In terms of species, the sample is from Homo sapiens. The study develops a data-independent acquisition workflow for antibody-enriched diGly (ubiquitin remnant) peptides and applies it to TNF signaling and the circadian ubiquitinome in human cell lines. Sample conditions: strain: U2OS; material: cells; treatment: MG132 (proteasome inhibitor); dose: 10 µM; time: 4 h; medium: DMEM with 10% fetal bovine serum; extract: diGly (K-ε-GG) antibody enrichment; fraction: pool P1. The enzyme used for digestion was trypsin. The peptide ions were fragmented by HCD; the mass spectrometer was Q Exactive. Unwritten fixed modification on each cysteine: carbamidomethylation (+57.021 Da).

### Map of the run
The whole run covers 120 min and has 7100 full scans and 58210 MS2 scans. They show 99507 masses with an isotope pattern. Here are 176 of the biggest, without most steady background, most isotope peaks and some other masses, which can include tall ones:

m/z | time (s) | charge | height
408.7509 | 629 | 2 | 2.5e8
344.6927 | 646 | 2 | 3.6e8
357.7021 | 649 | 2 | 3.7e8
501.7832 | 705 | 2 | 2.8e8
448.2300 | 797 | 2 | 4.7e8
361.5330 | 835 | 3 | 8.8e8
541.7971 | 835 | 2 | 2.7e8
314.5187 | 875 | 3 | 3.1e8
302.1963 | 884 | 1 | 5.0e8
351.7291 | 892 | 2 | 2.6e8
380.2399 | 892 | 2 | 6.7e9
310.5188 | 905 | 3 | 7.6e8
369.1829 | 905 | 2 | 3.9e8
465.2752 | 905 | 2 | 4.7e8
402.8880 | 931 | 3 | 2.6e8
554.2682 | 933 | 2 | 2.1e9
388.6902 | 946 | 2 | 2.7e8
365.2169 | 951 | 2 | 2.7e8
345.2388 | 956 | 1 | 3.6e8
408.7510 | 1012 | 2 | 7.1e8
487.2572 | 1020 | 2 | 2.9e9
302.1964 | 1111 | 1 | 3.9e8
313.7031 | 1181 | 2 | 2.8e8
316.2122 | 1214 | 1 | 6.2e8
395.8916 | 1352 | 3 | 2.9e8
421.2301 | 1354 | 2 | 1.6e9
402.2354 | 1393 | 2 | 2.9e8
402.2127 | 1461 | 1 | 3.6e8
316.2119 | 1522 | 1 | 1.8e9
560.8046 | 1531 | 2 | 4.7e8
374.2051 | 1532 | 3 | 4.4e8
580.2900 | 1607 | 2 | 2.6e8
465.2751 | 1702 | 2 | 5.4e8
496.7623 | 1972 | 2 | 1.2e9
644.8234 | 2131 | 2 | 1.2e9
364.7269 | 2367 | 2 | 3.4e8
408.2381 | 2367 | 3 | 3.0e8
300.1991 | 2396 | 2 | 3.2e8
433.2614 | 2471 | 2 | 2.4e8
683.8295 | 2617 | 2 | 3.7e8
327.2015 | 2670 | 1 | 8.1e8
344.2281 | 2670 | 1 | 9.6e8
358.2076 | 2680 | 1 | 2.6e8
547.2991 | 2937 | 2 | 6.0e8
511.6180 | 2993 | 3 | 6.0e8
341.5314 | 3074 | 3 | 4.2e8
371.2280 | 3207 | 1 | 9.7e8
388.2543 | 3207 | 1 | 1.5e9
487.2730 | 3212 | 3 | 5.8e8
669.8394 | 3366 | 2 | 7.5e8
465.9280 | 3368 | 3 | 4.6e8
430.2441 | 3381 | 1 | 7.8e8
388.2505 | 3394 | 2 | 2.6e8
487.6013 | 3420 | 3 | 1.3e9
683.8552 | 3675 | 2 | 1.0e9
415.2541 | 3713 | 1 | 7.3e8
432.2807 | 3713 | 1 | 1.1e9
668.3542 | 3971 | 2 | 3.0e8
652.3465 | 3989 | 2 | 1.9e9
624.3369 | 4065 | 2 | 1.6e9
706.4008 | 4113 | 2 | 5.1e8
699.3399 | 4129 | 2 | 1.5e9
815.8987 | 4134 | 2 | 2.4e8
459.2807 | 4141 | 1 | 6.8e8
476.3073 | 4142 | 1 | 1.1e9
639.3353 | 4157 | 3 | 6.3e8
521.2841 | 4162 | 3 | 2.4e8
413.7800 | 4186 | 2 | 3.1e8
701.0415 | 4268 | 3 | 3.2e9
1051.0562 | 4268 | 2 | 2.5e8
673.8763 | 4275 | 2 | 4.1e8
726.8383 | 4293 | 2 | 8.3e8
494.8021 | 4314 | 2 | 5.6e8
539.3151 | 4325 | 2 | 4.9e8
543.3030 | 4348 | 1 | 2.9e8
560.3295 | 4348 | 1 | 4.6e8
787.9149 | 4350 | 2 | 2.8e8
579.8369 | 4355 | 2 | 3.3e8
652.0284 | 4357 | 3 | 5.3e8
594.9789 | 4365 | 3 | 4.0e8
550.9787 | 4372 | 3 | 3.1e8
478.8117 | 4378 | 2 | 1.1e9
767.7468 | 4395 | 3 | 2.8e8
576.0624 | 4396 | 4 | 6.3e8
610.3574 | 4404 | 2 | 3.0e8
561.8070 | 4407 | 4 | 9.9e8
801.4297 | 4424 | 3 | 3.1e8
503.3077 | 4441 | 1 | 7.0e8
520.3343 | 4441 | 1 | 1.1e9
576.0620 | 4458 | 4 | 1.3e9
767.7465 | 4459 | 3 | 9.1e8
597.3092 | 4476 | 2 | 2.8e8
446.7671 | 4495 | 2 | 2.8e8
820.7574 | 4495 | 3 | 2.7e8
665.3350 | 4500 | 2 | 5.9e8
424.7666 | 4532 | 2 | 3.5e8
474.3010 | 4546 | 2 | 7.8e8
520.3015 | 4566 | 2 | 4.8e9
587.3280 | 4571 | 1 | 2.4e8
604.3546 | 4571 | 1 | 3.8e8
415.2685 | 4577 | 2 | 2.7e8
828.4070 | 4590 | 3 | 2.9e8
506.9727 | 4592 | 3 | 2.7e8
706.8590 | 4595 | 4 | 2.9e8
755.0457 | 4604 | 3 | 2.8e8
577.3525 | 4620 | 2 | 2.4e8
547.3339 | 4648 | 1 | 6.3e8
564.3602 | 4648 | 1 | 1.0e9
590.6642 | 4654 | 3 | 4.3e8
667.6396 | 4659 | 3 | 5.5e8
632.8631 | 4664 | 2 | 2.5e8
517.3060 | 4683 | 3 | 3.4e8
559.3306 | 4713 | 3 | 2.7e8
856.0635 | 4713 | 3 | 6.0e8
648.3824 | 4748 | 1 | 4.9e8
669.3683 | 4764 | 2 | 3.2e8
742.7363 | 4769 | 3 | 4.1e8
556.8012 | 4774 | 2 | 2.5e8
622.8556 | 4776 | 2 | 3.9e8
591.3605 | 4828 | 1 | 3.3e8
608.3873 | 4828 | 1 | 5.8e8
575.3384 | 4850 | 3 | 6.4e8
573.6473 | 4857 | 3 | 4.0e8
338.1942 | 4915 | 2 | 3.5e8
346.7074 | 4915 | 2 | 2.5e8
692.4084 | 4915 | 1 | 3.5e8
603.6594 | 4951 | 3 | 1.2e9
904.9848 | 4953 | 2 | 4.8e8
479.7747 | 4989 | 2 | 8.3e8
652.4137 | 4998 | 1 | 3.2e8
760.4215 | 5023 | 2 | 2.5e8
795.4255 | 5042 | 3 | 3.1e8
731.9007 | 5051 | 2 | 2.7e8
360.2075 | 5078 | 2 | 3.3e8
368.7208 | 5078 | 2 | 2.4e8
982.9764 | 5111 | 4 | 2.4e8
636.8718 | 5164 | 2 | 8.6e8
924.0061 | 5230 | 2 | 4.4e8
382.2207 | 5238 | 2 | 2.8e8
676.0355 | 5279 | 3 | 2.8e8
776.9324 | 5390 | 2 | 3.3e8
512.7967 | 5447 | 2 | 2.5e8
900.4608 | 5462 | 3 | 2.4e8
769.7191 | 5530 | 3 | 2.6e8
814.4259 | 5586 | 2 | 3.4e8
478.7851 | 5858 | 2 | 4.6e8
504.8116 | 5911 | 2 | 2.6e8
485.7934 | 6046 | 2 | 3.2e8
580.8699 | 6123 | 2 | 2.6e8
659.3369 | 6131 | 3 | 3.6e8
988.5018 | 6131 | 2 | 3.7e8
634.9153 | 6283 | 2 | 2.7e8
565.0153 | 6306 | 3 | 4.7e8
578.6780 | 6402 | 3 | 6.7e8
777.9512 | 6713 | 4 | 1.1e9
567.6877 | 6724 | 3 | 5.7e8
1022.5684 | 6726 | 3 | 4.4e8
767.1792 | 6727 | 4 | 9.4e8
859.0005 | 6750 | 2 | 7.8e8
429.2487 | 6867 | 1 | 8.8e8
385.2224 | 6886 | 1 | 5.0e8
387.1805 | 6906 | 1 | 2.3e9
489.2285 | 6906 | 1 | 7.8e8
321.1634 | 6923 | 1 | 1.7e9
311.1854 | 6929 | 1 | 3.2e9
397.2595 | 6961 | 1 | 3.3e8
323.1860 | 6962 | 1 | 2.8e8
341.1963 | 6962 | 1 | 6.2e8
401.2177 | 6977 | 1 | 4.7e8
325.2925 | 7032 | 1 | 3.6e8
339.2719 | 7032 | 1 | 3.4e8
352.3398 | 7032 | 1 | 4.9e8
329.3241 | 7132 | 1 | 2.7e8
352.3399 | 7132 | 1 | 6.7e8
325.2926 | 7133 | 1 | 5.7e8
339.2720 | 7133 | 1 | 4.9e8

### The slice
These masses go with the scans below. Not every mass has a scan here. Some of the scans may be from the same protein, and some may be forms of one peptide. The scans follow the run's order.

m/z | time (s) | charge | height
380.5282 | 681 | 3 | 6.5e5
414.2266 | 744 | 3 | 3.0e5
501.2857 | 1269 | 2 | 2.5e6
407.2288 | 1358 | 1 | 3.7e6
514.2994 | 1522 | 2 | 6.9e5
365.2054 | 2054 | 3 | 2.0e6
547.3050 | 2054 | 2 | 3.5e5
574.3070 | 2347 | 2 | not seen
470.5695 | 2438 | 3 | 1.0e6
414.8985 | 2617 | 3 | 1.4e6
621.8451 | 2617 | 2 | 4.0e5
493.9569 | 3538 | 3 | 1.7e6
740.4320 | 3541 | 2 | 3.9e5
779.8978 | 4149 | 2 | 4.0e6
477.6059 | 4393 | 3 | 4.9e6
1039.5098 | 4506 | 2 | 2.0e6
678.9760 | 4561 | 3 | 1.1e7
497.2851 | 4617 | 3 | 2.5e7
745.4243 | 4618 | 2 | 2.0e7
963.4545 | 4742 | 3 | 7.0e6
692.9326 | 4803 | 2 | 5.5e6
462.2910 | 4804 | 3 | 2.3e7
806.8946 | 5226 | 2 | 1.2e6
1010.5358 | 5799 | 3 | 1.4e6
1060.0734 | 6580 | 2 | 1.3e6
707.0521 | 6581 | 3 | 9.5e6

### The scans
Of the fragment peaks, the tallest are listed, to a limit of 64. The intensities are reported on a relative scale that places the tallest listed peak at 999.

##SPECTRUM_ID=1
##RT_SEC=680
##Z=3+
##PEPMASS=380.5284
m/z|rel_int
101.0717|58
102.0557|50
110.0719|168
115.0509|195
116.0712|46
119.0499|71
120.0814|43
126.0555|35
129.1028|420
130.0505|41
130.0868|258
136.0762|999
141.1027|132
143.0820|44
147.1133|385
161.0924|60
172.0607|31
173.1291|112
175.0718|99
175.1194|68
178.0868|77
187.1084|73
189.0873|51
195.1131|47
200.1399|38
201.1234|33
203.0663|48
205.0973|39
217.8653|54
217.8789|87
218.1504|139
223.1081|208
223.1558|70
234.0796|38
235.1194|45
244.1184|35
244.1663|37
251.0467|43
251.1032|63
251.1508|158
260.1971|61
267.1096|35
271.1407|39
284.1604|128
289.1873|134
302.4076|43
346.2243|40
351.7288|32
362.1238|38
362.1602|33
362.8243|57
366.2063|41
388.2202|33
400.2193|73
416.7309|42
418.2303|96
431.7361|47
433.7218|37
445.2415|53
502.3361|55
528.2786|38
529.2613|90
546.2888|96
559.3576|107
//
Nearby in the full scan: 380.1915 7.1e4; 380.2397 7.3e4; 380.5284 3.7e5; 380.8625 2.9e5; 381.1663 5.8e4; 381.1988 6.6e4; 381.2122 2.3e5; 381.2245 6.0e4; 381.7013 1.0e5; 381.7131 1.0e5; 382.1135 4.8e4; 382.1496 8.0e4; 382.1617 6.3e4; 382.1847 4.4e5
Annotated peaks:
m/z 136.0762: immonium Y
m/z 129.1028: y1-H2O
m/z 147.1133: y1
m/z 130.0868: y1-NH3
m/z 223.1081: a2
m/z 218.1504: y2
m/z 289.1873: y3
m/z 546.2888: y5
m/z 418.2303: y4
m/z 529.2613: y5-NH3
m/z 400.2193: y4-H2O
m/z 251.1032: b2
m/z 161.0924: internal-ST-CO
m/z 101.0717: immonium Q
m/z 445.2415: y7++
m/z 189.0873: internal-ST
m/z 102.0557: immonium E
m/z 143.0820: internal-AA
m/z 528.2786: y5-H2O
m/z 200.1399: y2-H2O
m/z 201.1234: y2-NH3
Best match: YSTK[+114.0429]QEAAK
ID confidence: near certain, 99%
Source protein: Trinucleotide repeat-containing gene 6B protein (TNRC6B, Q9UPQ9)

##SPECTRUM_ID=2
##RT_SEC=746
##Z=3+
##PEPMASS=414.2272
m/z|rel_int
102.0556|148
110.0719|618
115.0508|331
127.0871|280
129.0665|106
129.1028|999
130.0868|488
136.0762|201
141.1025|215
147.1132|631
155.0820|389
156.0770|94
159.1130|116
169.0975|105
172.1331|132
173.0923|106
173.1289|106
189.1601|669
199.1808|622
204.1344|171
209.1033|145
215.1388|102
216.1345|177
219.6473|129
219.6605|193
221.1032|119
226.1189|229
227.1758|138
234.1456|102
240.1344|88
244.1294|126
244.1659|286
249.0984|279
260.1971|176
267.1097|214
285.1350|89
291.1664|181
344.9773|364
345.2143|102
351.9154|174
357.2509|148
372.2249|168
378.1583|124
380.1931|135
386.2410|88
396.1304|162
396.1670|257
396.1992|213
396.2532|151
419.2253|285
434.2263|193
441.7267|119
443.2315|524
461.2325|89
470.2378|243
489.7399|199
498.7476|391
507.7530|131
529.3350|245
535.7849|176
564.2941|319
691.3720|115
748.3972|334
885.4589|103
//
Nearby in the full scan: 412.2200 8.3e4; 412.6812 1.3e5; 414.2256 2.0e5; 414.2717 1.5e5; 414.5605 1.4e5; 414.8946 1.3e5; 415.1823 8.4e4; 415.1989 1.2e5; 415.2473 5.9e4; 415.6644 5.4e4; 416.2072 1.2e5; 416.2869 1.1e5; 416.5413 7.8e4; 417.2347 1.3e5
Annotated peaks:
m/z 129.1028: y1-H2O
m/z 147.1132: y1
m/z 199.1808: a2
m/z 110.0719: immonium H
m/z 443.2315: y8++
m/z 130.0868: y1-NH3
m/z 498.7476: y9-H2O++
m/z 748.3972: y7
m/z 564.2941: y10++
m/z 419.2253: y5
m/z 434.2263: y8-H2O++
m/z 291.1664: y3
m/z 216.1345: y2-H2O
m/z 102.0556: immonium E
m/z 227.1758: b2
m/z 380.1931: internal-LEH
m/z 507.7530: y9++
m/z 173.0923: y4-NH3++
m/z 885.4589: y8
m/z 234.1456: y2
Best match: LLEHSK[+114.0429]GAGSK
ID confidence: near certain, 99%
Source protein: BAG family molecular chaperone regulator 2 (BAG2, O95816)

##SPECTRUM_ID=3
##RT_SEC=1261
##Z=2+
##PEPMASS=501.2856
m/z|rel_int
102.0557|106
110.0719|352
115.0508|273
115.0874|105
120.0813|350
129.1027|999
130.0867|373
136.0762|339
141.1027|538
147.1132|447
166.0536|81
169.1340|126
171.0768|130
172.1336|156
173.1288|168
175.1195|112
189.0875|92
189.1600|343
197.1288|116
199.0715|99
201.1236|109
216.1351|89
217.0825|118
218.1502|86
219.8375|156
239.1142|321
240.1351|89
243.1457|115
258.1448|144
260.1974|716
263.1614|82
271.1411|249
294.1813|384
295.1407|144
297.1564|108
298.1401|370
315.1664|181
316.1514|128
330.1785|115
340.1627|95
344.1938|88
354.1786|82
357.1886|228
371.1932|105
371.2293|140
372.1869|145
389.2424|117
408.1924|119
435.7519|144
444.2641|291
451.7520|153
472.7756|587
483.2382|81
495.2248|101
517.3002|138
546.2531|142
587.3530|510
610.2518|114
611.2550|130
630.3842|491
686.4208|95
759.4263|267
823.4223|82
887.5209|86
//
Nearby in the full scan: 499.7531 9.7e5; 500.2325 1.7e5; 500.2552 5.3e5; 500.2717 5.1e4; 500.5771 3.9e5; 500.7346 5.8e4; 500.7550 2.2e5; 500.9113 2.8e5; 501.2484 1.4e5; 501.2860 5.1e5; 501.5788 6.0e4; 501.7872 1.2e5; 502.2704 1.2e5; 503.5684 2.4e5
Annotated peaks:
m/z 129.1027: y1-H2O
m/z 260.1974: y2
m/z 630.3842: y5
m/z 147.1132: y1
m/z 130.0867: y1-NH3
m/z 759.4263: y6
m/z 372.1869: b3
m/z 371.2293: y3-NH3
m/z 517.3002: y4
m/z 243.1457: b2
m/z 102.0557: immonium E
m/z 371.1932: internal-LEQ
m/z 344.1938: a3
m/z 354.1786: b3-H2O
Best match: KNELEQLK
ID confidence: toss-up, 50%
Close rivals: NKEQEILK (long shot, 35%); NKELEQLK (long shot, 10%)
Source protein: Centromere protein F (CENPF, P49454), if the peptide is right

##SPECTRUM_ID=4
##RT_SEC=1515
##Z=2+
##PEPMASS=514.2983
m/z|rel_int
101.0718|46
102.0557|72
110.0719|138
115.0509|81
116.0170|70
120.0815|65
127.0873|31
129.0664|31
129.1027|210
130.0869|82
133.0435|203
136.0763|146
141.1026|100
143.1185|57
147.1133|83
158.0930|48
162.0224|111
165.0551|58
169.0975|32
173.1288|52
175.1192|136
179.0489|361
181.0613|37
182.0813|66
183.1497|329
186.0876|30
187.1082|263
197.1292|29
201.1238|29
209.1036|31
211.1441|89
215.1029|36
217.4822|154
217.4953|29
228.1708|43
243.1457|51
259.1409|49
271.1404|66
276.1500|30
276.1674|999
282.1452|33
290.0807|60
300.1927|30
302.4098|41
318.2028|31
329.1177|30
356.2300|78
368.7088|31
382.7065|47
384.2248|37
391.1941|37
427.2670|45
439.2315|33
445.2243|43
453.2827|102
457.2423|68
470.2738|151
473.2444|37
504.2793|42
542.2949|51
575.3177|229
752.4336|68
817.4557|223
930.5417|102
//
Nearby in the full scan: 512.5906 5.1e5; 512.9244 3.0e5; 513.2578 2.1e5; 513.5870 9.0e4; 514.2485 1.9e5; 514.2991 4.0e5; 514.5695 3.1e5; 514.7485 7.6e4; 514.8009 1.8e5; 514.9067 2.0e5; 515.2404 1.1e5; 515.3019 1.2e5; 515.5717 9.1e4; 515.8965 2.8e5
Annotated peaks:
m/z 276.1674: y2
m/z 183.1497: a2
m/z 575.3177: y5
m/z 817.4557: y6
m/z 175.1192: y1
m/z 930.5417: y7
m/z 453.2827: b3
m/z 211.1441: b2
m/z 752.4336: b6
m/z 542.2949: internal-K[+114.0429]ALD
m/z 259.1409: y2-NH3
m/z 158.0930: y1-NH3
m/z 427.2670: internal-LK[+114.0429]A
m/z 504.2793: y4
m/z 391.1941: y3
Best match: PLK[+114.0429]ALDTR
ID confidence: near certain, 99%
Source protein: Huntingtin (HTT, P42858)

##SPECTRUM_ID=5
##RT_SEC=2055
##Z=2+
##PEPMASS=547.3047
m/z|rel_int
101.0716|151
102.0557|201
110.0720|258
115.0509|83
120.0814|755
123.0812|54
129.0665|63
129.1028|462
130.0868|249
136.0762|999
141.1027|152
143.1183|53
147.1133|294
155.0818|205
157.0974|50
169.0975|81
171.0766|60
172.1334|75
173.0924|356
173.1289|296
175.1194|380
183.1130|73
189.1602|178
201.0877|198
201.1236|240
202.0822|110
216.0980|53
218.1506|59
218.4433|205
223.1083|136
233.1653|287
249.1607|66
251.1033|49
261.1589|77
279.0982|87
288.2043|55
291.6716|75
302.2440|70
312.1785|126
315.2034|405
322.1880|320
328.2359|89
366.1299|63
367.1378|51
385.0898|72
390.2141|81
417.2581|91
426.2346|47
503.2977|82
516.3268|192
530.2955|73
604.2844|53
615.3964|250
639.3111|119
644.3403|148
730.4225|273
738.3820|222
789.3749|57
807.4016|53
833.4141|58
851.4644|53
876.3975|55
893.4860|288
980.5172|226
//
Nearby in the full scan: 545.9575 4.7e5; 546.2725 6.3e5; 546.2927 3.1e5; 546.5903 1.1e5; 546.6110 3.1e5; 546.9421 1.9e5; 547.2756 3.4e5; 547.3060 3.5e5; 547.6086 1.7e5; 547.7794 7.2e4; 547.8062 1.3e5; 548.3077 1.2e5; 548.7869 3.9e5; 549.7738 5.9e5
Annotated peaks:
m/z 136.0762: immonium Y
m/z 175.1194: y1
m/z 173.1289: a2
m/z 893.4860: y6
m/z 730.4225: y5
m/z 615.3964: y4
m/z 201.1236: b2
m/z 980.5172: y7
m/z 516.3268: y3
m/z 417.2581: y2
m/z 183.1130: b2-H2O
m/z 366.1299: internal-SYD
Best match: ISYDVVK[+114.0429]R
ID confidence: near certain, 99%
Source protein: Coatomer subunit gamma-2 (COPG2, Q9UBF2)

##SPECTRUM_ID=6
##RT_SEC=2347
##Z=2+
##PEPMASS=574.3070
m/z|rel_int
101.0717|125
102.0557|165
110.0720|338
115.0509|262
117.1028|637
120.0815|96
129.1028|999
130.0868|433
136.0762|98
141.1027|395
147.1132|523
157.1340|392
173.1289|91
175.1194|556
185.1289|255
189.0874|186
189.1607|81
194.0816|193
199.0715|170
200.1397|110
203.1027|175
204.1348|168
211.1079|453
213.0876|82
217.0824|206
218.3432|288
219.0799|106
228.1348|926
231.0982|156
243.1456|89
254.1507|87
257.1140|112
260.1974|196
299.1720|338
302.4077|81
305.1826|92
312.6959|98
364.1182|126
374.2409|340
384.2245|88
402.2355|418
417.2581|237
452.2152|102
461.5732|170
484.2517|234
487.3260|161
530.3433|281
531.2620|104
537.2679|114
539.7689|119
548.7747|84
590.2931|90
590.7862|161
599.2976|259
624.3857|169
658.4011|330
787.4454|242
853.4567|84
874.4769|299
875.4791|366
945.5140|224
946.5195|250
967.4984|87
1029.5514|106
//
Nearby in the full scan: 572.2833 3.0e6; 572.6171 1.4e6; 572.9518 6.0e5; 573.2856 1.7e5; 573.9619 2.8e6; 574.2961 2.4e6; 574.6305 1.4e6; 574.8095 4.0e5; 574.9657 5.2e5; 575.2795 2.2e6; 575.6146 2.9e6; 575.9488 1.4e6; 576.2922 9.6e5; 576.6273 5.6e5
Annotated peaks:
m/z 129.1028: y1-H2O
m/z 147.1132: y1
m/z 130.0868: y1-NH3
m/z 402.2355: y4
m/z 204.1348: y2
m/z 120.0815: immonium F
m/z 305.1826: y3
m/z 384.2245: y4-H2O
Best match: K[+114.0429]GFADIPTGK
ID confidence: very likely, 90%
Source protein: Centromere protein F (CENPF, P49454)

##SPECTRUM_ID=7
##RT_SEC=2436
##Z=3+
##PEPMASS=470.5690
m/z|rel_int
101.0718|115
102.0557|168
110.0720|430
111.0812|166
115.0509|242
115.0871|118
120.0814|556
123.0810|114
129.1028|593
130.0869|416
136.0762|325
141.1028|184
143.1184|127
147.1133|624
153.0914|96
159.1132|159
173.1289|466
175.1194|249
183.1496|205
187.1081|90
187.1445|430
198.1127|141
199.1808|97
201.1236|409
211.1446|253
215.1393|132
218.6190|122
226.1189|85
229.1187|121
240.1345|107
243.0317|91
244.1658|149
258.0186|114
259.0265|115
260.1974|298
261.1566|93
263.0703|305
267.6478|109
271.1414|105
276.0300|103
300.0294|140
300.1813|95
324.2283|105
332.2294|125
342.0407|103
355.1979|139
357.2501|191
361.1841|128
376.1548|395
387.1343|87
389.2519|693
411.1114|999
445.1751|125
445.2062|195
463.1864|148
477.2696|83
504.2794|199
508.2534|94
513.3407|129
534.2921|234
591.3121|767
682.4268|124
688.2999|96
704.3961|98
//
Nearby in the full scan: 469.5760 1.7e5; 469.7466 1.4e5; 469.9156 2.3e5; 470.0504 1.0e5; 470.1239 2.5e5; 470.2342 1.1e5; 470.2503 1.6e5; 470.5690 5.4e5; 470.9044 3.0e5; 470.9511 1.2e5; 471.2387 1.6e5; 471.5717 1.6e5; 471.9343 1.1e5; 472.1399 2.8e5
Annotated peaks:
m/z 591.3121: y4
m/z 389.2519: y2
m/z 147.1133: y1
m/z 129.1028: y1-H2O
m/z 130.0869: y1-NH3
m/z 376.1548: b3
m/z 263.0703: b2
m/z 504.2794: y3
m/z 445.2062: internal-SDK[+114.0429]
m/z 463.1864: b4
m/z 445.1751: b4-H2O
m/z 704.3961: y5
m/z 688.2999: b7-H2O
Best match: M[+15.9949]DLSVGSLSDK[+114.0429]K
ID confidence: near certain, 99%
Source protein: Trinucleotide repeat-containing gene 6B protein (TNRC6B, Q9UPQ9)

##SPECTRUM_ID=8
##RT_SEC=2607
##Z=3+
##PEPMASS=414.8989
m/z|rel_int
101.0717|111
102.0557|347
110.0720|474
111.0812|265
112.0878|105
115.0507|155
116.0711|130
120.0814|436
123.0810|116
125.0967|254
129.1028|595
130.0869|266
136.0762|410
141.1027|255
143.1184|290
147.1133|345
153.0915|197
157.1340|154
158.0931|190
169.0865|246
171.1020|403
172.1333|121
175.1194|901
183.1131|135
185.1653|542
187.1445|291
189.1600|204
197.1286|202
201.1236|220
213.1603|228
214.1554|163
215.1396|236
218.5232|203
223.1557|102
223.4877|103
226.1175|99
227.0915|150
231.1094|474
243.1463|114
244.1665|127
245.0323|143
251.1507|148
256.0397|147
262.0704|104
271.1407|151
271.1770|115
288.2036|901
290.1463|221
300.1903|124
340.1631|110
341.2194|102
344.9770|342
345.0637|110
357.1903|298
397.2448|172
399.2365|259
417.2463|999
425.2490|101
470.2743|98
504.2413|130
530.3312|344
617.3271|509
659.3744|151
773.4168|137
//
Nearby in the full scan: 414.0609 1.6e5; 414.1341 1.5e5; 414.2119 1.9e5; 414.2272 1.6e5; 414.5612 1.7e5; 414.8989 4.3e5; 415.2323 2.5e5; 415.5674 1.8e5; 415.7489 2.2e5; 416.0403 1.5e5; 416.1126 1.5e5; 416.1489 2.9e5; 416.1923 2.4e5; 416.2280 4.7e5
Annotated peaks:
m/z 417.2463: y3
m/z 175.1194: y1
m/z 288.2036: y2
m/z 102.0557: immonium E
m/z 530.3312: y4
m/z 357.1903: b2
m/z 399.2365: y3-H2O
m/z 158.0931: y1-NH3
m/z 659.3744: y5
m/z 773.4168: y6
m/z 271.1770: y2-NH3
m/z 340.1631: b2-NH3
m/z 112.0878: immonium R-NH3
m/z 470.2743: b3
Best match: NK[+114.0429]INELELR
ID confidence: near certain, 99%
Source protein: Centromere protein F (CENPF, P49454)

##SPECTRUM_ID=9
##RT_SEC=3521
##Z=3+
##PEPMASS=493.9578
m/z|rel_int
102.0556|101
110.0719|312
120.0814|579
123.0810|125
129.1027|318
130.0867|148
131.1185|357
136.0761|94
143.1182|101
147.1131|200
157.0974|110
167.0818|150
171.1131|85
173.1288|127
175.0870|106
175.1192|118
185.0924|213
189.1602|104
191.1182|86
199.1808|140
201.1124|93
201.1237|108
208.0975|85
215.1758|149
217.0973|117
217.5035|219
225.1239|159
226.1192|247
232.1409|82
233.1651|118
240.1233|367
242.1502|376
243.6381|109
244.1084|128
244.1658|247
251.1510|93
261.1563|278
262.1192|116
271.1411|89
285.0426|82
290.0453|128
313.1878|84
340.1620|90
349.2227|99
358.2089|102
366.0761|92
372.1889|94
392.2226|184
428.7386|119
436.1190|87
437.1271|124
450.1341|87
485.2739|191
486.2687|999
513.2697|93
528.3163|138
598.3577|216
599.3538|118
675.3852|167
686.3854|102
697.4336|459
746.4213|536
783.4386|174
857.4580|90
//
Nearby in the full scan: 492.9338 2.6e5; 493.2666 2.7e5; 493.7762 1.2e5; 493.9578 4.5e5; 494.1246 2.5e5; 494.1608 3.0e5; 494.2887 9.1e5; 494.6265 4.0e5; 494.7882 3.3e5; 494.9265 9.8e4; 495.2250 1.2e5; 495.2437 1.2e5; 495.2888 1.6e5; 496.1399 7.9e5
Annotated peaks:
m/z 486.2687: y4
m/z 697.4336: b5
m/z 129.1027: y1-H2O
m/z 261.1563: y2
m/z 598.3577: b4
m/z 147.1131: y1
m/z 485.2739: b3
m/z 392.2226: y7++
m/z 783.4386: y7
m/z 130.0867: y1-NH3
m/z 599.3538: y5
m/z 243.6381: y4++
m/z 686.3854: y6
m/z 102.0556: immonium E
m/z 372.1889: y3-NH3
m/z 340.1620: internal-PQN
Best match: LK[+114.0429]ELVPSIPQNK
ID confidence: near certain, 99%
Source protein: DNA-binding protein inhibitor ID-2 (ID2, Q02363)
Likely also present: LQAFGLNPK (2+, m/z 494.29): b2 242.1502, y2 244.1658, b3 313.1878, y3 358.2089, y5 528.3163, y6 675.3852, y7 746.4213

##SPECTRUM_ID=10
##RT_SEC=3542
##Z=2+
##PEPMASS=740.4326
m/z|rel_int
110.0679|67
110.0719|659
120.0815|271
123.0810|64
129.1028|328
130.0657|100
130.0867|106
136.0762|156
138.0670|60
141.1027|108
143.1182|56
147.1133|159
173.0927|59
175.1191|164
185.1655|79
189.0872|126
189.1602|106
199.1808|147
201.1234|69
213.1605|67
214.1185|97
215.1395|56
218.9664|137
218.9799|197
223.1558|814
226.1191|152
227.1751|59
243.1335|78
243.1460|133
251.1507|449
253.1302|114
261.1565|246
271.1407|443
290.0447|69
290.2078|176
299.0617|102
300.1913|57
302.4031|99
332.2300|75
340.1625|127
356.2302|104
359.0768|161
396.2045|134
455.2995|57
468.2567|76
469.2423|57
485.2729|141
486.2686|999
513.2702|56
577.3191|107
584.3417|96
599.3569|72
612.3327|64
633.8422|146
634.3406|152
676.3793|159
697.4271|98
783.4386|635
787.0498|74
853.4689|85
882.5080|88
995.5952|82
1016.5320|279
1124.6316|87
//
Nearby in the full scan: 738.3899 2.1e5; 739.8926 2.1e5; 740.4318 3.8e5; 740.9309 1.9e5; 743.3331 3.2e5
The same neutral mass as scan 9, at another charge and at about the same time. The peaks in common include scan 9's b3, b5, y1, y2, y4, y5 and y7.
Annotated peaks:
m/z 486.2686: y4
m/z 783.4386: y7
m/z 129.1028: y1-H2O
m/z 261.1565: y2
m/z 147.1133: y1
m/z 485.2729: b3
m/z 243.1460: y2-H2O
m/z 340.1625: internal-PQN
m/z 130.0867: y1-NH3
m/z 356.2302: b2
m/z 697.4271: b5
m/z 584.3417: internal-K[+114.0429]ELV
m/z 882.5080: y8
m/z 1124.6316: y10
m/z 995.5952: y9
m/z 468.2567: y4-H2O
m/z 599.3569: y5
m/z 469.2423: y4-NH3
Best match: LK[+114.0429]ELVPSIPQNK
ID confidence: near certain, 98%
Source protein: DNA-binding protein inhibitor ID-2 (ID2, Q02363)

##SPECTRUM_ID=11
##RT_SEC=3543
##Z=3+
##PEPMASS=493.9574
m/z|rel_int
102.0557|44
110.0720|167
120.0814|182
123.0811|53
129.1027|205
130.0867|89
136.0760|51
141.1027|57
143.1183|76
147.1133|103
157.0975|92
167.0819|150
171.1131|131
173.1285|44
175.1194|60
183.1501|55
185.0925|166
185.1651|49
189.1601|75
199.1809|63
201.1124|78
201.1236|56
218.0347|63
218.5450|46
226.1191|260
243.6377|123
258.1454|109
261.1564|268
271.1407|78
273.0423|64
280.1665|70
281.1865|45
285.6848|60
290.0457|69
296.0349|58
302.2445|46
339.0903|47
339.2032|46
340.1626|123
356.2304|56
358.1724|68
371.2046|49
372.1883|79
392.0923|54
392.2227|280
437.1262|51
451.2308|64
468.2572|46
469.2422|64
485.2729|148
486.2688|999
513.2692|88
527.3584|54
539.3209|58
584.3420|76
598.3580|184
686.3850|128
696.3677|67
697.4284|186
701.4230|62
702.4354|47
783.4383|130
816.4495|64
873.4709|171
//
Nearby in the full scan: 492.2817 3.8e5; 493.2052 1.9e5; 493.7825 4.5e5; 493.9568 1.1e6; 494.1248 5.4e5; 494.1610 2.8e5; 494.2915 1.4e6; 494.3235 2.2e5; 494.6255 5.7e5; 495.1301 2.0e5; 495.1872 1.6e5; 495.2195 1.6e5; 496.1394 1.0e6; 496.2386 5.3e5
The same neutral mass as scan 10, in a different charge state and at about the same time. The peaks in common include that scan's b2, b3, b5, y1, y2, y4 and y7.
Annotated peaks:
m/z 486.2688: y4
m/z 392.2227: y7++
m/z 261.1564: y2
m/z 226.1191: internal-PQ
m/z 129.1027: y1-H2O
m/z 697.4284: b5
m/z 598.3580: b4
m/z 185.0925: internal-PS
m/z 167.0819: internal-PS-H2O
m/z 485.2729: b3
m/z 783.4383: y7
m/z 686.3850: y6
m/z 243.6377: y4++
m/z 340.1626: internal-PQN
m/z 147.1133: y1
m/z 157.0975: internal-PS-CO
m/z 130.0867: y1-NH3
m/z 372.1883: y3-NH3
m/z 584.3420: internal-K[+114.0429]ELV
m/z 469.2422: y4-NH3
m/z 356.2304: b2
m/z 201.1236: internal-SI
m/z 371.2046: y3-H2O
m/z 339.2032: b2-NH3
m/z 468.2572: y4-H2O
m/z 173.1285: internal-SI-CO
m/z 102.0557: immonium E
Best match: LK[+114.0429]ELVPSIPQNK
ID confidence: near certain, 99%
Source protein: DNA-binding protein inhibitor ID-2 (ID2, Q02363)

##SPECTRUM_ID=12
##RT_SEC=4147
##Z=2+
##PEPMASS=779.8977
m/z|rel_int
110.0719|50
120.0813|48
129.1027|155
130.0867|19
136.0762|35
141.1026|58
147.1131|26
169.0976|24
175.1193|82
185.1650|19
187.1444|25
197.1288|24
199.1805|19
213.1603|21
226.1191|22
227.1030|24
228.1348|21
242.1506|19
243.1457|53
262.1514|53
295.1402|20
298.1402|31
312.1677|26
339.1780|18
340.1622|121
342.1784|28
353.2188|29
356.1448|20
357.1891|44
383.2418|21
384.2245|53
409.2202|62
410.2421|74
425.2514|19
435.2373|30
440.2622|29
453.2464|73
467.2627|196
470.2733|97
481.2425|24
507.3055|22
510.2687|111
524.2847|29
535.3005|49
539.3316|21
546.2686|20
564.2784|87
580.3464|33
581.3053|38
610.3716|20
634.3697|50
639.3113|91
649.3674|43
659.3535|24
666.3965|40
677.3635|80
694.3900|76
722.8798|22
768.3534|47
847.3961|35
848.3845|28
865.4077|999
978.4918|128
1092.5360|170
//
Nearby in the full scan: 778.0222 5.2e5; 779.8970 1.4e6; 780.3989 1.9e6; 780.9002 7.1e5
Annotated peaks:
m/z 865.4077: y7
m/z 467.2627: b3
m/z 1092.5360: y9
m/z 978.4918: y8
m/z 510.2687: y4
m/z 470.2733: internal-IK[+114.0429]N
m/z 639.3113: y5
m/z 564.2784: b4-NH3
m/z 175.1193: y1
m/z 677.3635: b5-NH3
m/z 694.3900: b5
m/z 409.2202: y3
m/z 262.1514: y2
m/z 120.0813: immonium F
m/z 768.3534: y6
m/z 357.1891: internal-K[+114.0429]N
m/z 666.3965: a5
m/z 581.3053: b4
m/z 847.3961: y7-H2O
m/z 848.3845: y7-NH3
m/z 227.1030: internal-PE
m/z 197.1288: a2
m/z 228.1348: internal-NL
m/z 356.1448: internal-PEE
Best match: [-17.0265]-QIK[+114.0429]NLPEETFSR
ID confidence: near certain, 99%
Source protein: Huntingtin (HTT, P42858)

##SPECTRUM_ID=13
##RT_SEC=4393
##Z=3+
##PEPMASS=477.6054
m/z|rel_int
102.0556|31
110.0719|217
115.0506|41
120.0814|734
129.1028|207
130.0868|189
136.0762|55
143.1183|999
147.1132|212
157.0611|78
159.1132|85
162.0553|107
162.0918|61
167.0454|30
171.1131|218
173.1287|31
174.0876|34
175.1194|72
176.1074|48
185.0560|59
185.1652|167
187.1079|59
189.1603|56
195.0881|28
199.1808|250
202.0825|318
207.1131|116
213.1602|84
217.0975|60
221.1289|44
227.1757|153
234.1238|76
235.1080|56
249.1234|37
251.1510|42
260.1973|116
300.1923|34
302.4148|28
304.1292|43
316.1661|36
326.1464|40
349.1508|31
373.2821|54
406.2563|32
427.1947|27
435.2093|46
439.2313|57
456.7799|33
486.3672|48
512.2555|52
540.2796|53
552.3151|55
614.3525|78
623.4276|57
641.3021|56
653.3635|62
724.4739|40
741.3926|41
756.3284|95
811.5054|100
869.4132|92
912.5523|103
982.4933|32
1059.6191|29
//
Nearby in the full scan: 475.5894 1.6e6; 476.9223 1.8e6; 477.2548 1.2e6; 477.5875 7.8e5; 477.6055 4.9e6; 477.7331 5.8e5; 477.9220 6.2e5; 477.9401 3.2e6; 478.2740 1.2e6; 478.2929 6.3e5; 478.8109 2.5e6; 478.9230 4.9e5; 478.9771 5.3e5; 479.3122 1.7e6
Annotated peaks:
m/z 143.1183: a2
m/z 120.0814: immonium F
m/z 202.0825: internal-SN
m/z 199.1808: internal-LL-CO
m/z 171.1131: b2
m/z 110.0719: immonium H
m/z 147.1132: y1
m/z 129.1028: y1-H2O
m/z 130.0868: y1-NH3
m/z 227.1757: internal-LL
m/z 260.1973: y2
m/z 912.5523: y8
m/z 811.5054: y7
m/z 623.4276: y5
m/z 439.2313: internal-STHL
m/z 373.2821: y3
m/z 486.3672: y4
m/z 221.1289: internal-FT-CO
m/z 251.1510: internal-HL
m/z 724.4739: y6
m/z 326.1464: internal-STH
m/z 249.1234: internal-FT
m/z 174.0876: internal-SN-CO
m/z 456.7799: y8++
m/z 406.2563: y7++
m/z 349.1508: internal-SNF
m/z 1059.6191: y9
m/z 427.1947: internal-TSTH
Best match: GLSNFTSTHLLLK
ID confidence: near certain, 99%
Source protein: Methyl-CpG-binding domain protein 4 (MBD4, O95243)
Likely also present: FSVIILDEAHER (3+, m/z 476.92): y1 175.1194, b2 235.1080, y4 512.2555, y5 641.3021, y6 756.3284, y7 869.4132, y8 982.4933

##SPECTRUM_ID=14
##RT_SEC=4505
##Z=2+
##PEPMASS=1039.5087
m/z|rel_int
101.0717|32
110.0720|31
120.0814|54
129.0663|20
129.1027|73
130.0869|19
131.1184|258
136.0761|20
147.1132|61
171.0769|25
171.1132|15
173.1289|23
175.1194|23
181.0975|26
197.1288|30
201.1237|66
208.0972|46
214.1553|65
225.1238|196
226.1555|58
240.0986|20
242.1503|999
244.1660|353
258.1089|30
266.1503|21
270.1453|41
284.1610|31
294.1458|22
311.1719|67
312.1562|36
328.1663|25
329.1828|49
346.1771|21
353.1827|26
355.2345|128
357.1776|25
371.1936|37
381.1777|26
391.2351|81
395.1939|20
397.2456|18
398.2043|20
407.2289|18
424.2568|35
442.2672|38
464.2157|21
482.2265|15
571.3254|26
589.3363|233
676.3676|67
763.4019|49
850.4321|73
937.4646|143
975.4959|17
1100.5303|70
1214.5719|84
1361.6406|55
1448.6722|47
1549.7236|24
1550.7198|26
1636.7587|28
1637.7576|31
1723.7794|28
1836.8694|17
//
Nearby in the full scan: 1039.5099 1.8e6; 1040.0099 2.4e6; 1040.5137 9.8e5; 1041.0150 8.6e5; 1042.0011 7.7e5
Annotated peaks:
m/z 242.1503: b2
m/z 244.1660: y2
m/z 589.3363: y5
m/z 225.1238: b2-NH3
m/z 937.4646: y9
m/z 355.2345: b3
m/z 1214.5719: y11
m/z 391.2351: y3
m/z 850.4321: y8
m/z 129.1027: y1-H2O
m/z 1100.5303: y10
m/z 311.1719: internal-QLS-H2O
m/z 676.3676: y6
m/z 201.1237: internal-LS
m/z 214.1553: a2
m/z 147.1132: y1
m/z 226.1555: y2-H2O
m/z 1361.6406: y12
m/z 120.0814: immonium F
m/z 329.1828: internal-QLS
m/z 763.4019: y7
m/z 1448.6722: y13
m/z 442.2672: b4
m/z 424.2568: b4-H2O
m/z 101.0717: immonium Q
m/z 1637.7576: y15 13C
m/z 1636.7587: y15
m/z 1723.7794: y16
m/z 1550.7198: y14 13C
m/z 571.3254: y5-H2O
m/z 328.1663: internal-PTF-H2O
m/z 1549.7236: y14
m/z 173.1289: internal-LS-CO
m/z 346.1771: internal-PTF
m/z 136.0761: immonium Y
m/z 130.0869: y1-NH3
m/z 1836.8694: y17
Best match: LQLSSTSFNYSSSSPTFPK
ID confidence: near certain, 99%
Source protein: Polycomb group protein ASXL1 (ASXL1, Q8IXJ9)

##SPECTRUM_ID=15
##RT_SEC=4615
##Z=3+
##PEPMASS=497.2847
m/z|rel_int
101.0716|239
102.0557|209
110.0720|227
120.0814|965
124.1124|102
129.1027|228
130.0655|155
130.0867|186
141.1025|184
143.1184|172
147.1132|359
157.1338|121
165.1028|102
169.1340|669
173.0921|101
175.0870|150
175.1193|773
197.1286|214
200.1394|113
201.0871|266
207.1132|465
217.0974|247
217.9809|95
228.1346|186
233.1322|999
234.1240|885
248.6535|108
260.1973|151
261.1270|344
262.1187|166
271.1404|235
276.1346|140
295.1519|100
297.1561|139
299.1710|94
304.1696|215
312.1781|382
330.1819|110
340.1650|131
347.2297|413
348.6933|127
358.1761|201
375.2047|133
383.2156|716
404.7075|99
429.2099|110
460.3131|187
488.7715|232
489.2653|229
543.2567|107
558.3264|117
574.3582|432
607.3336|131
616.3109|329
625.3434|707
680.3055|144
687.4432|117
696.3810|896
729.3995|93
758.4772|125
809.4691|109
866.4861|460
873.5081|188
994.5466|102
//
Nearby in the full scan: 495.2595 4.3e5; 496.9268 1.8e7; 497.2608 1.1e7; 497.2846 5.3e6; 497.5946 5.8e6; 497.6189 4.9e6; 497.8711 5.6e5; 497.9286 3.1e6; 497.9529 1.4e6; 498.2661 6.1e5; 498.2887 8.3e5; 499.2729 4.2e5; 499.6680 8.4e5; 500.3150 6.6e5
Annotated peaks:
m/z 120.0814: immonium F
m/z 234.1240: a2
m/z 574.3582: y5
m/z 347.2297: y3
m/z 147.1132: y1
m/z 129.1027: y1-H2O
m/z 358.1761: b3-NH3
m/z 873.5081: y8
m/z 460.3131: y4
m/z 130.0867: y1-NH3
m/z 262.1187: b2
m/z 260.1973: y2
m/z 375.2047: b3
m/z 758.4772: y7
m/z 687.4432: y6
m/z 558.3264: y9++
m/z 429.2099: internal-K[+114.0429]DA
m/z 299.1710: internal-ALN
Best match: NFIK[+114.0429]DALNISIK
ID confidence: near certain, 99%
Source protein: Zinc finger and BTB domain-containing protein 10 (ZBTB10, Q96DT7)
Likely also present: M[+15.9949]LSFQGLAELAHR (3+, m/z 496.93): y1 175.1193, b2 261.1270, y2 312.1781, y3 383.2156, y5 625.3434, b6 680.3055, y6 696.3810, y7 809.4691, y8 866.4861, y9 994.5466

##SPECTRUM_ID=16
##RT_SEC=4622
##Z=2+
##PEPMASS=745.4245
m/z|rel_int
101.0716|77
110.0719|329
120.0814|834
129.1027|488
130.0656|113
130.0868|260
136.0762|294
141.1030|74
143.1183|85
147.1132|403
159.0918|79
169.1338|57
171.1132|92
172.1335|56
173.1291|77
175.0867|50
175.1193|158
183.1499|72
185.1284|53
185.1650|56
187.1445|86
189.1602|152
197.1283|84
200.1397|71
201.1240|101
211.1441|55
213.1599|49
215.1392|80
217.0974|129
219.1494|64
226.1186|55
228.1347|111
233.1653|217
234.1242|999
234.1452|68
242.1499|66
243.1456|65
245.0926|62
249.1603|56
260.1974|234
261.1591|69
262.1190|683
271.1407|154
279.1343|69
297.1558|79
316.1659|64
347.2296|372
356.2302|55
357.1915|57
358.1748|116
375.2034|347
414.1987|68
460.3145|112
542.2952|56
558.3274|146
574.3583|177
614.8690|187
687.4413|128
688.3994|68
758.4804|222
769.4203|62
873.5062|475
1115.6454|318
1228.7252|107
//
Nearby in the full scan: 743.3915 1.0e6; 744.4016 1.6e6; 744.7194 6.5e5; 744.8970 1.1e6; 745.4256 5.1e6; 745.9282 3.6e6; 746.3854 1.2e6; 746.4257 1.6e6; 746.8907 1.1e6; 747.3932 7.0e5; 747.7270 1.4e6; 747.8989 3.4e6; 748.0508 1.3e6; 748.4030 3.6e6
The same neutral mass as scan 15, at another charge and at about the same time. Shared peaks include that scan's y2, y3, y4, y5, y6, y7, y8 and y9++.
Annotated peaks:
m/z 234.1242: a2
m/z 120.0814: immonium F
m/z 262.1190: b2
m/z 129.1027: y1-H2O
m/z 873.5062: y8
m/z 147.1132: y1
m/z 347.2296: y3
m/z 375.2034: b3
m/z 1115.6454: y9
m/z 130.0868: y1-NH3
m/z 260.1974: y2
m/z 758.4804: y7
m/z 233.1653: internal-FI-CO
m/z 614.8690: y10++
m/z 574.3583: y5
m/z 558.3274: y9++
m/z 687.4413: y6
m/z 358.1748: b3-NH3
m/z 460.3145: y4
m/z 228.1347: internal-LN
m/z 1228.7252: y10
m/z 201.1240: internal-IS
m/z 173.1291: internal-IS-CO
m/z 200.1397: internal-LN-CO
m/z 261.1591: internal-FI
m/z 688.3994: y11++
m/z 414.1987: internal-DALN
m/z 245.0926: b2-NH3
m/z 357.1915: b3-H2O
m/z 542.2952: internal-IK[+114.0429]DA
m/z 356.2302: internal-IK[+114.0429]
m/z 185.1284: internal-AL
Best match: NFIK[+114.0429]DALNISIK
ID confidence: near certain, 99%
Source protein: Zinc finger and BTB domain-containing protein 10 (ZBTB10, Q96DT7)

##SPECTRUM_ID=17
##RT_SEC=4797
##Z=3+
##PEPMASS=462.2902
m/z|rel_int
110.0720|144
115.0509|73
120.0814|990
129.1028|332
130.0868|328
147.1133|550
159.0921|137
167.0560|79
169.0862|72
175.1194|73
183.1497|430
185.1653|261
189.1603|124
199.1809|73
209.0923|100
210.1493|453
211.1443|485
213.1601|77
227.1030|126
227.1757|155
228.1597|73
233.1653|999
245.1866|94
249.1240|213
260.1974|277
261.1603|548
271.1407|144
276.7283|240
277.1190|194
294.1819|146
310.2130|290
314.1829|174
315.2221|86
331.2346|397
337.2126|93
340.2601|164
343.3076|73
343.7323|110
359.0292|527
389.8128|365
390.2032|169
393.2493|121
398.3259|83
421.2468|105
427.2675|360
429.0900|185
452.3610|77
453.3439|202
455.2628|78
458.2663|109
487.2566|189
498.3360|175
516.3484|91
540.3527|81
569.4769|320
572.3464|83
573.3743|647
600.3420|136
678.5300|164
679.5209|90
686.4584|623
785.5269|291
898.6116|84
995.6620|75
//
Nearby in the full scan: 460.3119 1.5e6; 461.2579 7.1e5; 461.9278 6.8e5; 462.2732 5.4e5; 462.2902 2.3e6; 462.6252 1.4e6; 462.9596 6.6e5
Annotated peaks:
m/z 233.1653: a2
m/z 120.0814: immonium F
m/z 573.3743: y4
m/z 686.4584: y5
m/z 147.1133: y1
m/z 261.1603: b2
m/z 211.1443: internal-PL
m/z 183.1497: internal-PL-CO
m/z 331.2346: y3
m/z 427.2675: internal-IK[+114.0429]A
m/z 129.1028: y1-H2O
m/z 130.0868: y1-NH3
m/z 785.5269: y6
m/z 310.2130: internal-PLV
m/z 260.1974: y2
m/z 185.1653: internal-LV-CO
m/z 249.1240: internal-FE-CO
m/z 277.1190: internal-FE
m/z 487.2566: b4
m/z 498.3360: y8++
m/z 314.1829: internal-K[+114.0429]A
m/z 390.2032: b3
m/z 600.3420: b5
m/z 227.1030: internal-EP
m/z 343.7323: y5++
m/z 209.0923: internal-EP-H2O
m/z 898.6116: y7
m/z 572.3464: a5
m/z 540.3527: internal-IK[+114.0429]AL
m/z 213.1601: internal-LV
m/z 995.6620: y8
Best match: LFEPLVIK[+114.0429]ALK
ID confidence: near certain, 99%
Source protein: Huntingtin (HTT, P42858)

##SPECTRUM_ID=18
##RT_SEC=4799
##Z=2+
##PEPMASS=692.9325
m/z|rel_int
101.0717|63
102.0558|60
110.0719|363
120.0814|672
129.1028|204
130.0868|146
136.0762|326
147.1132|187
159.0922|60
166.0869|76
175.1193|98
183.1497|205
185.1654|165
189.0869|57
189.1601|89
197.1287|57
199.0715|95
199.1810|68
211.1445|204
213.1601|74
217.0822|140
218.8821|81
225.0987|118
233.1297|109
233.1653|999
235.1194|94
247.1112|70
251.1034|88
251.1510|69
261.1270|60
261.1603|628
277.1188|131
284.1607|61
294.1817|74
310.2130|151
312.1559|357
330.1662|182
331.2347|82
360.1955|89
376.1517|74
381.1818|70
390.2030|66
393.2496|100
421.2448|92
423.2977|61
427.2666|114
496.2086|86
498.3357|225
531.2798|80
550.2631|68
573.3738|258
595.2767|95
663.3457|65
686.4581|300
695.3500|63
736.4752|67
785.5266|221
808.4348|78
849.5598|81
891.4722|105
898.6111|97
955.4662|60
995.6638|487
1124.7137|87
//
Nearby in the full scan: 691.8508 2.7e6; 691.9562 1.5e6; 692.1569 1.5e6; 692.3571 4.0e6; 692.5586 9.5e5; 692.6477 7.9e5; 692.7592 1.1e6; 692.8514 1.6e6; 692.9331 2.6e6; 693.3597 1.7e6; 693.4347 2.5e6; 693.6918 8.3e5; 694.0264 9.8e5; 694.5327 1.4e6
Same neutral mass as scan 17, in a different charge state and at about the same time. Recurring here: that scan's y1, y3, y4, y5, y6, y7, y8 and y8++.
Annotated peaks:
m/z 233.1653: a2
m/z 120.0814: immonium F
m/z 261.1603: b2
m/z 995.6638: y8
m/z 686.4581: y5
m/z 573.3738: y4
m/z 498.3357: y8++
m/z 785.5266: y6
m/z 183.1497: internal-PL-CO
m/z 129.1028: y1-H2O
m/z 211.1445: internal-PL
m/z 147.1132: y1
m/z 185.1654: internal-LV-CO
m/z 310.2130: internal-PLV
m/z 130.0868: y1-NH3
m/z 277.1188: internal-FE
m/z 427.2666: internal-IK[+114.0429]A
m/z 898.6111: y7
m/z 1124.7137: y9
m/z 331.2347: y3
m/z 213.1601: internal-LV
m/z 736.4752: internal-PLVIK[+114.0429]A
m/z 390.2030: b3
m/z 423.2977: internal-PLVI
m/z 102.0558: immonium E
Best match: LFEPLVIK[+114.0429]ALK
ID confidence: near certain, 99%
Source protein: Huntingtin (HTT, P42858)

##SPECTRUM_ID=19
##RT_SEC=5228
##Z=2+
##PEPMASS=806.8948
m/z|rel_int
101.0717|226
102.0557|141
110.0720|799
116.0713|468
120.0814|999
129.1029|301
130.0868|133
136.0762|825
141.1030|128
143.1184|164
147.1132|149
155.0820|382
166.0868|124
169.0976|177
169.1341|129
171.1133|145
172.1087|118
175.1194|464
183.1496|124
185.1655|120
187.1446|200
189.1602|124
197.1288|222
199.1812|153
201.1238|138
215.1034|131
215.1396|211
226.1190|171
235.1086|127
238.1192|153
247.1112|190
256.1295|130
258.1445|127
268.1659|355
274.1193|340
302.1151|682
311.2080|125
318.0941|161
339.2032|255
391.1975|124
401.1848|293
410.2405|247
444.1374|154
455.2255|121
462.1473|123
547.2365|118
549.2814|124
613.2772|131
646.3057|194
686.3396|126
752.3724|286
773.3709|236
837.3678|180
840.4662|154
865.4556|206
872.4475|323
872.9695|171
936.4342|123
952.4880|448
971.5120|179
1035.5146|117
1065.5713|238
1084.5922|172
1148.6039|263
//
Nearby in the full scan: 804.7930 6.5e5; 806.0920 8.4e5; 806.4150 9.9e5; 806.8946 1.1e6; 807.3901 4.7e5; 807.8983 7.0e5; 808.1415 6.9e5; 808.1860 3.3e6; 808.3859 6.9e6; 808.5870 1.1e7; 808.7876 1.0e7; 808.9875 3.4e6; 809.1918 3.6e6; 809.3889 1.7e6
Annotated peaks:
m/z 120.0814: immonium F
m/z 302.1151: b2
m/z 175.1194: y1
m/z 952.4880: y8
m/z 274.1193: a2
m/z 401.1848: b3
m/z 752.3724: y6
m/z 1148.6039: y10-CH4SO
m/z 1065.5713: y9
m/z 101.0717: immonium Q
m/z 865.4556: y7
Best match: DWVM[+15.9949]LSLSNFTQR
ID confidence: near certain, 99%
Source protein: Huntingtin (HTT, P42858)

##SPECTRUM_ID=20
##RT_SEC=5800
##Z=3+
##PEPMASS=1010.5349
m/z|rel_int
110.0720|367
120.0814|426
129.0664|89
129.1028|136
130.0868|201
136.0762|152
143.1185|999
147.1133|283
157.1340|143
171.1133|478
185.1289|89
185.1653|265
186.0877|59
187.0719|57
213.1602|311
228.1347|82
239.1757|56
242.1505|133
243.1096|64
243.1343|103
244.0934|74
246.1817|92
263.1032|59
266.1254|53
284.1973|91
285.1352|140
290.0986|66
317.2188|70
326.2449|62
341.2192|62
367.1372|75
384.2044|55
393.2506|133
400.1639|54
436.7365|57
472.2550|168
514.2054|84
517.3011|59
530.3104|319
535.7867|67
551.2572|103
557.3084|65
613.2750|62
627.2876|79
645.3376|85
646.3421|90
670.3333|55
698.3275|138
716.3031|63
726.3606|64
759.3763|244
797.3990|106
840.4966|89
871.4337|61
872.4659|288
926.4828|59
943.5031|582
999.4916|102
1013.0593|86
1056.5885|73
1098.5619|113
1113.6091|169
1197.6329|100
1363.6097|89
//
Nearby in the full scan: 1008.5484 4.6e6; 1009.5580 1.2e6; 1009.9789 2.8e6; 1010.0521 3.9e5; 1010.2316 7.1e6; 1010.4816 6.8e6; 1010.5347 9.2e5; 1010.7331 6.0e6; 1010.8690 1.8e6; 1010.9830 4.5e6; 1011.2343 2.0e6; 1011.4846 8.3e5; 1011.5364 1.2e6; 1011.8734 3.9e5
Annotated peaks:
m/z 213.1602: b2
m/z 147.1133: y1
m/z 185.1653: a2
m/z 130.0868: y1-NH3
m/z 136.0762: immonium Y
m/z 129.1028: y1-H2O
m/z 646.3421: y6
m/z 840.4966: y14++
m/z 1013.0593: y17++
m/z 317.2188: y3
m/z 326.2449: b3
m/z 517.3011: y5
Best match: LVLENYSDAPM[+15.9949]TPK[+114.0429]QILQVIEAEGLK
ID confidence: very likely, 90%
Source protein: Polycomb group protein ASXL1 (ASXL1, Q8IXJ9)

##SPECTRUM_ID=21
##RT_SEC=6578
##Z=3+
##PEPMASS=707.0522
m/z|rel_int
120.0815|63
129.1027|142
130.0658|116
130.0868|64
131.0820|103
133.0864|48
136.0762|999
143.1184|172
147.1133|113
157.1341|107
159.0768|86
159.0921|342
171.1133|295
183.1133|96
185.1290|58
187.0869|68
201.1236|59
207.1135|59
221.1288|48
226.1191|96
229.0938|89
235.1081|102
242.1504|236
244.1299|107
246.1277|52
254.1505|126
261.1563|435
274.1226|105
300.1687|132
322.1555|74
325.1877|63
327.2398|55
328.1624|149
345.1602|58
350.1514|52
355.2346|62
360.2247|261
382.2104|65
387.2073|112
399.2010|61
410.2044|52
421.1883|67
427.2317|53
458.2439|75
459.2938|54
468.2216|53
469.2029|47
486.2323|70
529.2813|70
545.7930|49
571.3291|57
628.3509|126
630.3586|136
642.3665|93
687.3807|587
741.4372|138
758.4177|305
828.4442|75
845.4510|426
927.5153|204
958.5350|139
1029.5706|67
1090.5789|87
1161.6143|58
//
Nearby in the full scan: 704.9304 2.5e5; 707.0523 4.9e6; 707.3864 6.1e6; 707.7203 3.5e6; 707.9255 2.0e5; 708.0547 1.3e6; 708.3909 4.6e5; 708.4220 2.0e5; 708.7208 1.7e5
Annotated peaks:
m/z 136.0762: immonium Y
m/z 687.3807: y7
m/z 261.1563: y2
m/z 845.4510: y9
m/z 159.0921: immonium W
m/z 758.4177: y8
m/z 171.1133: b2
m/z 360.2247: y3
m/z 242.1504: b3
m/z 927.5153: b8
m/z 143.1184: a2
m/z 328.1624: internal-GGNV
m/z 129.1027: y1-H2O
m/z 958.5350: y10
m/z 741.4372: b7
m/z 630.3586: y6
m/z 300.1687: internal-LW
m/z 628.3509: b6
m/z 147.1133: y1
m/z 387.2073: internal-LCL
m/z 244.1299: y2-NH3
m/z 157.1341: internal-AL-CO
m/z 274.1226: internal-LC
m/z 131.0820: y2++
m/z 235.1081: internal-YA
m/z 183.1133: internal-LS-H2O
m/z 229.0938: internal-GGN
m/z 1090.5789: b9
m/z 159.0768: internal-SA
m/z 458.2439: internal-ALCL
m/z 322.1555: internal-WY-CO
m/z 1029.5706: y11
m/z 421.1883: internal-WYA
m/z 130.0868: y1-NH3
m/z 355.2346: b4
m/z 207.1135: internal-YA-CO
m/z 201.1236: internal-LS
m/z 185.1290: internal-AL
m/z 1161.6143: b10
m/z 345.1602: internal-ALC
m/z 327.2398: a4
m/z 459.2938: y4
m/z 427.2317: internal-NVVN
m/z 350.1514: internal-WY
m/z 246.1277: internal-LC-CO
Best match: VAALCLLWYALSAGGNVVNK
ID confidence: near certain, 99%
Source protein: Solute carrier family 35 member E1 (SLC35E1, Q96K37)

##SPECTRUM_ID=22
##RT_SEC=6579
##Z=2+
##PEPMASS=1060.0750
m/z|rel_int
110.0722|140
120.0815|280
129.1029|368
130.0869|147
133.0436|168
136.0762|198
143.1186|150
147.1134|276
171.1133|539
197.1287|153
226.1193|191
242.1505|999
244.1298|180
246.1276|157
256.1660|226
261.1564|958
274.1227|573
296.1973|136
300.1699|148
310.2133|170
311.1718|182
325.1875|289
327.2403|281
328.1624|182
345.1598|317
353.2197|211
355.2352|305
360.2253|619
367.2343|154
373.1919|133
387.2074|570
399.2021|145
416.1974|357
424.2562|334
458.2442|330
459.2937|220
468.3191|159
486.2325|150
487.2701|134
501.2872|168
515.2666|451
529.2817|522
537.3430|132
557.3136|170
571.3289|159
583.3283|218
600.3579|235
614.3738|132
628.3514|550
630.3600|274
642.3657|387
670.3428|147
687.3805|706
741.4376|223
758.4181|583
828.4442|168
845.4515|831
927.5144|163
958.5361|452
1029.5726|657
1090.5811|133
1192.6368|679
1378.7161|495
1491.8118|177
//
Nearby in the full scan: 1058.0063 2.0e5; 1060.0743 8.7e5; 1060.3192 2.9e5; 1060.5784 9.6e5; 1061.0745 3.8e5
Same neutral mass as scan 21, at another charge and at about the same time. Recurring here: that scan's y3, y4, y6, y7, y8, y9, y10 and y11.
Annotated peaks:
m/z 242.1505: b3
m/z 261.1564: y2
m/z 845.4515: y9
m/z 687.3805: y7
m/z 1192.6368: y12
m/z 1029.5726: y11
m/z 360.2253: y3
m/z 758.4181: y8
m/z 274.1227: internal-LC
m/z 387.2074: internal-LCL
m/z 628.3514: b6
m/z 171.1133: b2
m/z 1378.7161: y13
m/z 958.5361: y10
m/z 515.2666: b5
m/z 129.1029: y1-H2O
m/z 416.1974: internal-AALC
m/z 458.2442: internal-ALCL
m/z 345.1598: internal-ALC
m/z 355.2352: b4
m/z 327.2403: a4
m/z 147.1134: y1
m/z 630.3600: y6
m/z 600.3579: a6
m/z 256.1660: internal-AAL
m/z 741.4376: b7
m/z 459.2937: y4
m/z 136.0762: immonium Y
m/z 328.1624: internal-GGNV
m/z 244.1298: y2-NH3
m/z 1491.8118: y14
m/z 133.0436: immonium C(cam)
m/z 927.5144: b8
m/z 246.1276: internal-LC-CO
m/z 143.1186: a2
m/z 300.1699: internal-LW
m/z 130.0869: y1-NH3
m/z 487.2701: a5
m/z 1090.5811: b9
Best match: VAALCLLWYALSAGGNVVNK
ID confidence: near certain, 99%
Source protein: Solute carrier family 35 member E1 (SLC35E1, Q96K37)

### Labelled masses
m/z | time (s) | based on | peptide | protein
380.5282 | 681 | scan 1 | YSTK[+114.0429]QEAAK | TNRC6B
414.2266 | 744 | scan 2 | LLEHSK[+114.0429]GAGSK | BAG2
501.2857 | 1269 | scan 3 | KNELEQLK (only a guess) | CENPF, if the peptide is right
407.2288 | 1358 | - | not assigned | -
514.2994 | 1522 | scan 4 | PLK[+114.0429]ALDTR | HTT
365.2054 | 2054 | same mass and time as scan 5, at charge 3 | ISYDVVK[+114.0429]R | COPG2
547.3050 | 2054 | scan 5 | ISYDVVK[+114.0429]R | COPG2
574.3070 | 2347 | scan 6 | K[+114.0429]GFADIPTGK | CENPF
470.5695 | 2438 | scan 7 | M[+15.9949]DLSVGSLSDK[+114.0429]K | TNRC6B
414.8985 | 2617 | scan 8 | NK[+114.0429]INELELR | CENPF
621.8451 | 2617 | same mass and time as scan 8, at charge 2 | NK[+114.0429]INELELR | CENPF
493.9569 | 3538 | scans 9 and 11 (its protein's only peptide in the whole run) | LK[+114.0429]ELVPSIPQNK | ID2 (rests on one peptide)
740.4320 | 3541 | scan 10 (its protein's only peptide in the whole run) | LK[+114.0429]ELVPSIPQNK | ID2 (rests on one peptide)
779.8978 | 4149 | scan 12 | [-17.0265]-QIK[+114.0429]NLPEETFSR | HTT
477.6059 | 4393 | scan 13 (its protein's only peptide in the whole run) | GLSNFTSTHLLLK | MBD4 (rests on one peptide)
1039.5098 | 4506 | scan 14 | LQLSSTSFNYSSSSPTFPK | ASXL1
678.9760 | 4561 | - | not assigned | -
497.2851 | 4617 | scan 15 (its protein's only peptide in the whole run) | NFIK[+114.0429]DALNISIK | ZBTB10 (rests on one peptide)
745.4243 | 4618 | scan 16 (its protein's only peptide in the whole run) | NFIK[+114.0429]DALNISIK | ZBTB10 (rests on one peptide)
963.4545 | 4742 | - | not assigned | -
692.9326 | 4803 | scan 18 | LFEPLVIK[+114.0429]ALK | HTT
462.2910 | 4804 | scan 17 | LFEPLVIK[+114.0429]ALK | HTT
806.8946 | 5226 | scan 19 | DWVM[+15.9949]LSLSNFTQR | HTT
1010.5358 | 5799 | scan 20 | LVLENYSDAPM[+15.9949]TPK[+114.0429]QILQVIEAEGLK | ASXL1
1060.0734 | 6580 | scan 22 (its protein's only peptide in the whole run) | VAALCLLWYALSAGGNVVNK | SLC35E1 (rests on one peptide)
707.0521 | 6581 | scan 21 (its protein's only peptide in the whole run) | VAALCLLWYALSAGGNVVNK | SLC35E1 (rests on one peptide)

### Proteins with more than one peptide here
- Scans 1 and 7: 2 peptides of Trinucleotide repeat-containing gene 6B protein (TNRC6B, Q9UPQ9). These scans cover residues 1083-1094 and 1690-1698 of its 1833 residues.
- Scans 4, 12, 17, 18 and 19: 4 peptides of Huntingtin (HTT, P42858). These scans cover residues 1424-1434, 1731-1742, 2535-2542 and 3034-3046 of its 3142 residues.
- Scans 6 and 8: 2 peptides of Centromere protein F (CENPF, P49454). These scans cover residues 292-300 and 2987-2996 of its 3114 residues. Scan 3 may belong here too.
- Scans 14 and 20: 2 peptides of Polycomb group protein ASXL1 (ASXL1, Q8IXJ9). These scans cover residues 19-44 and 1447-1465 of its 1541 residues.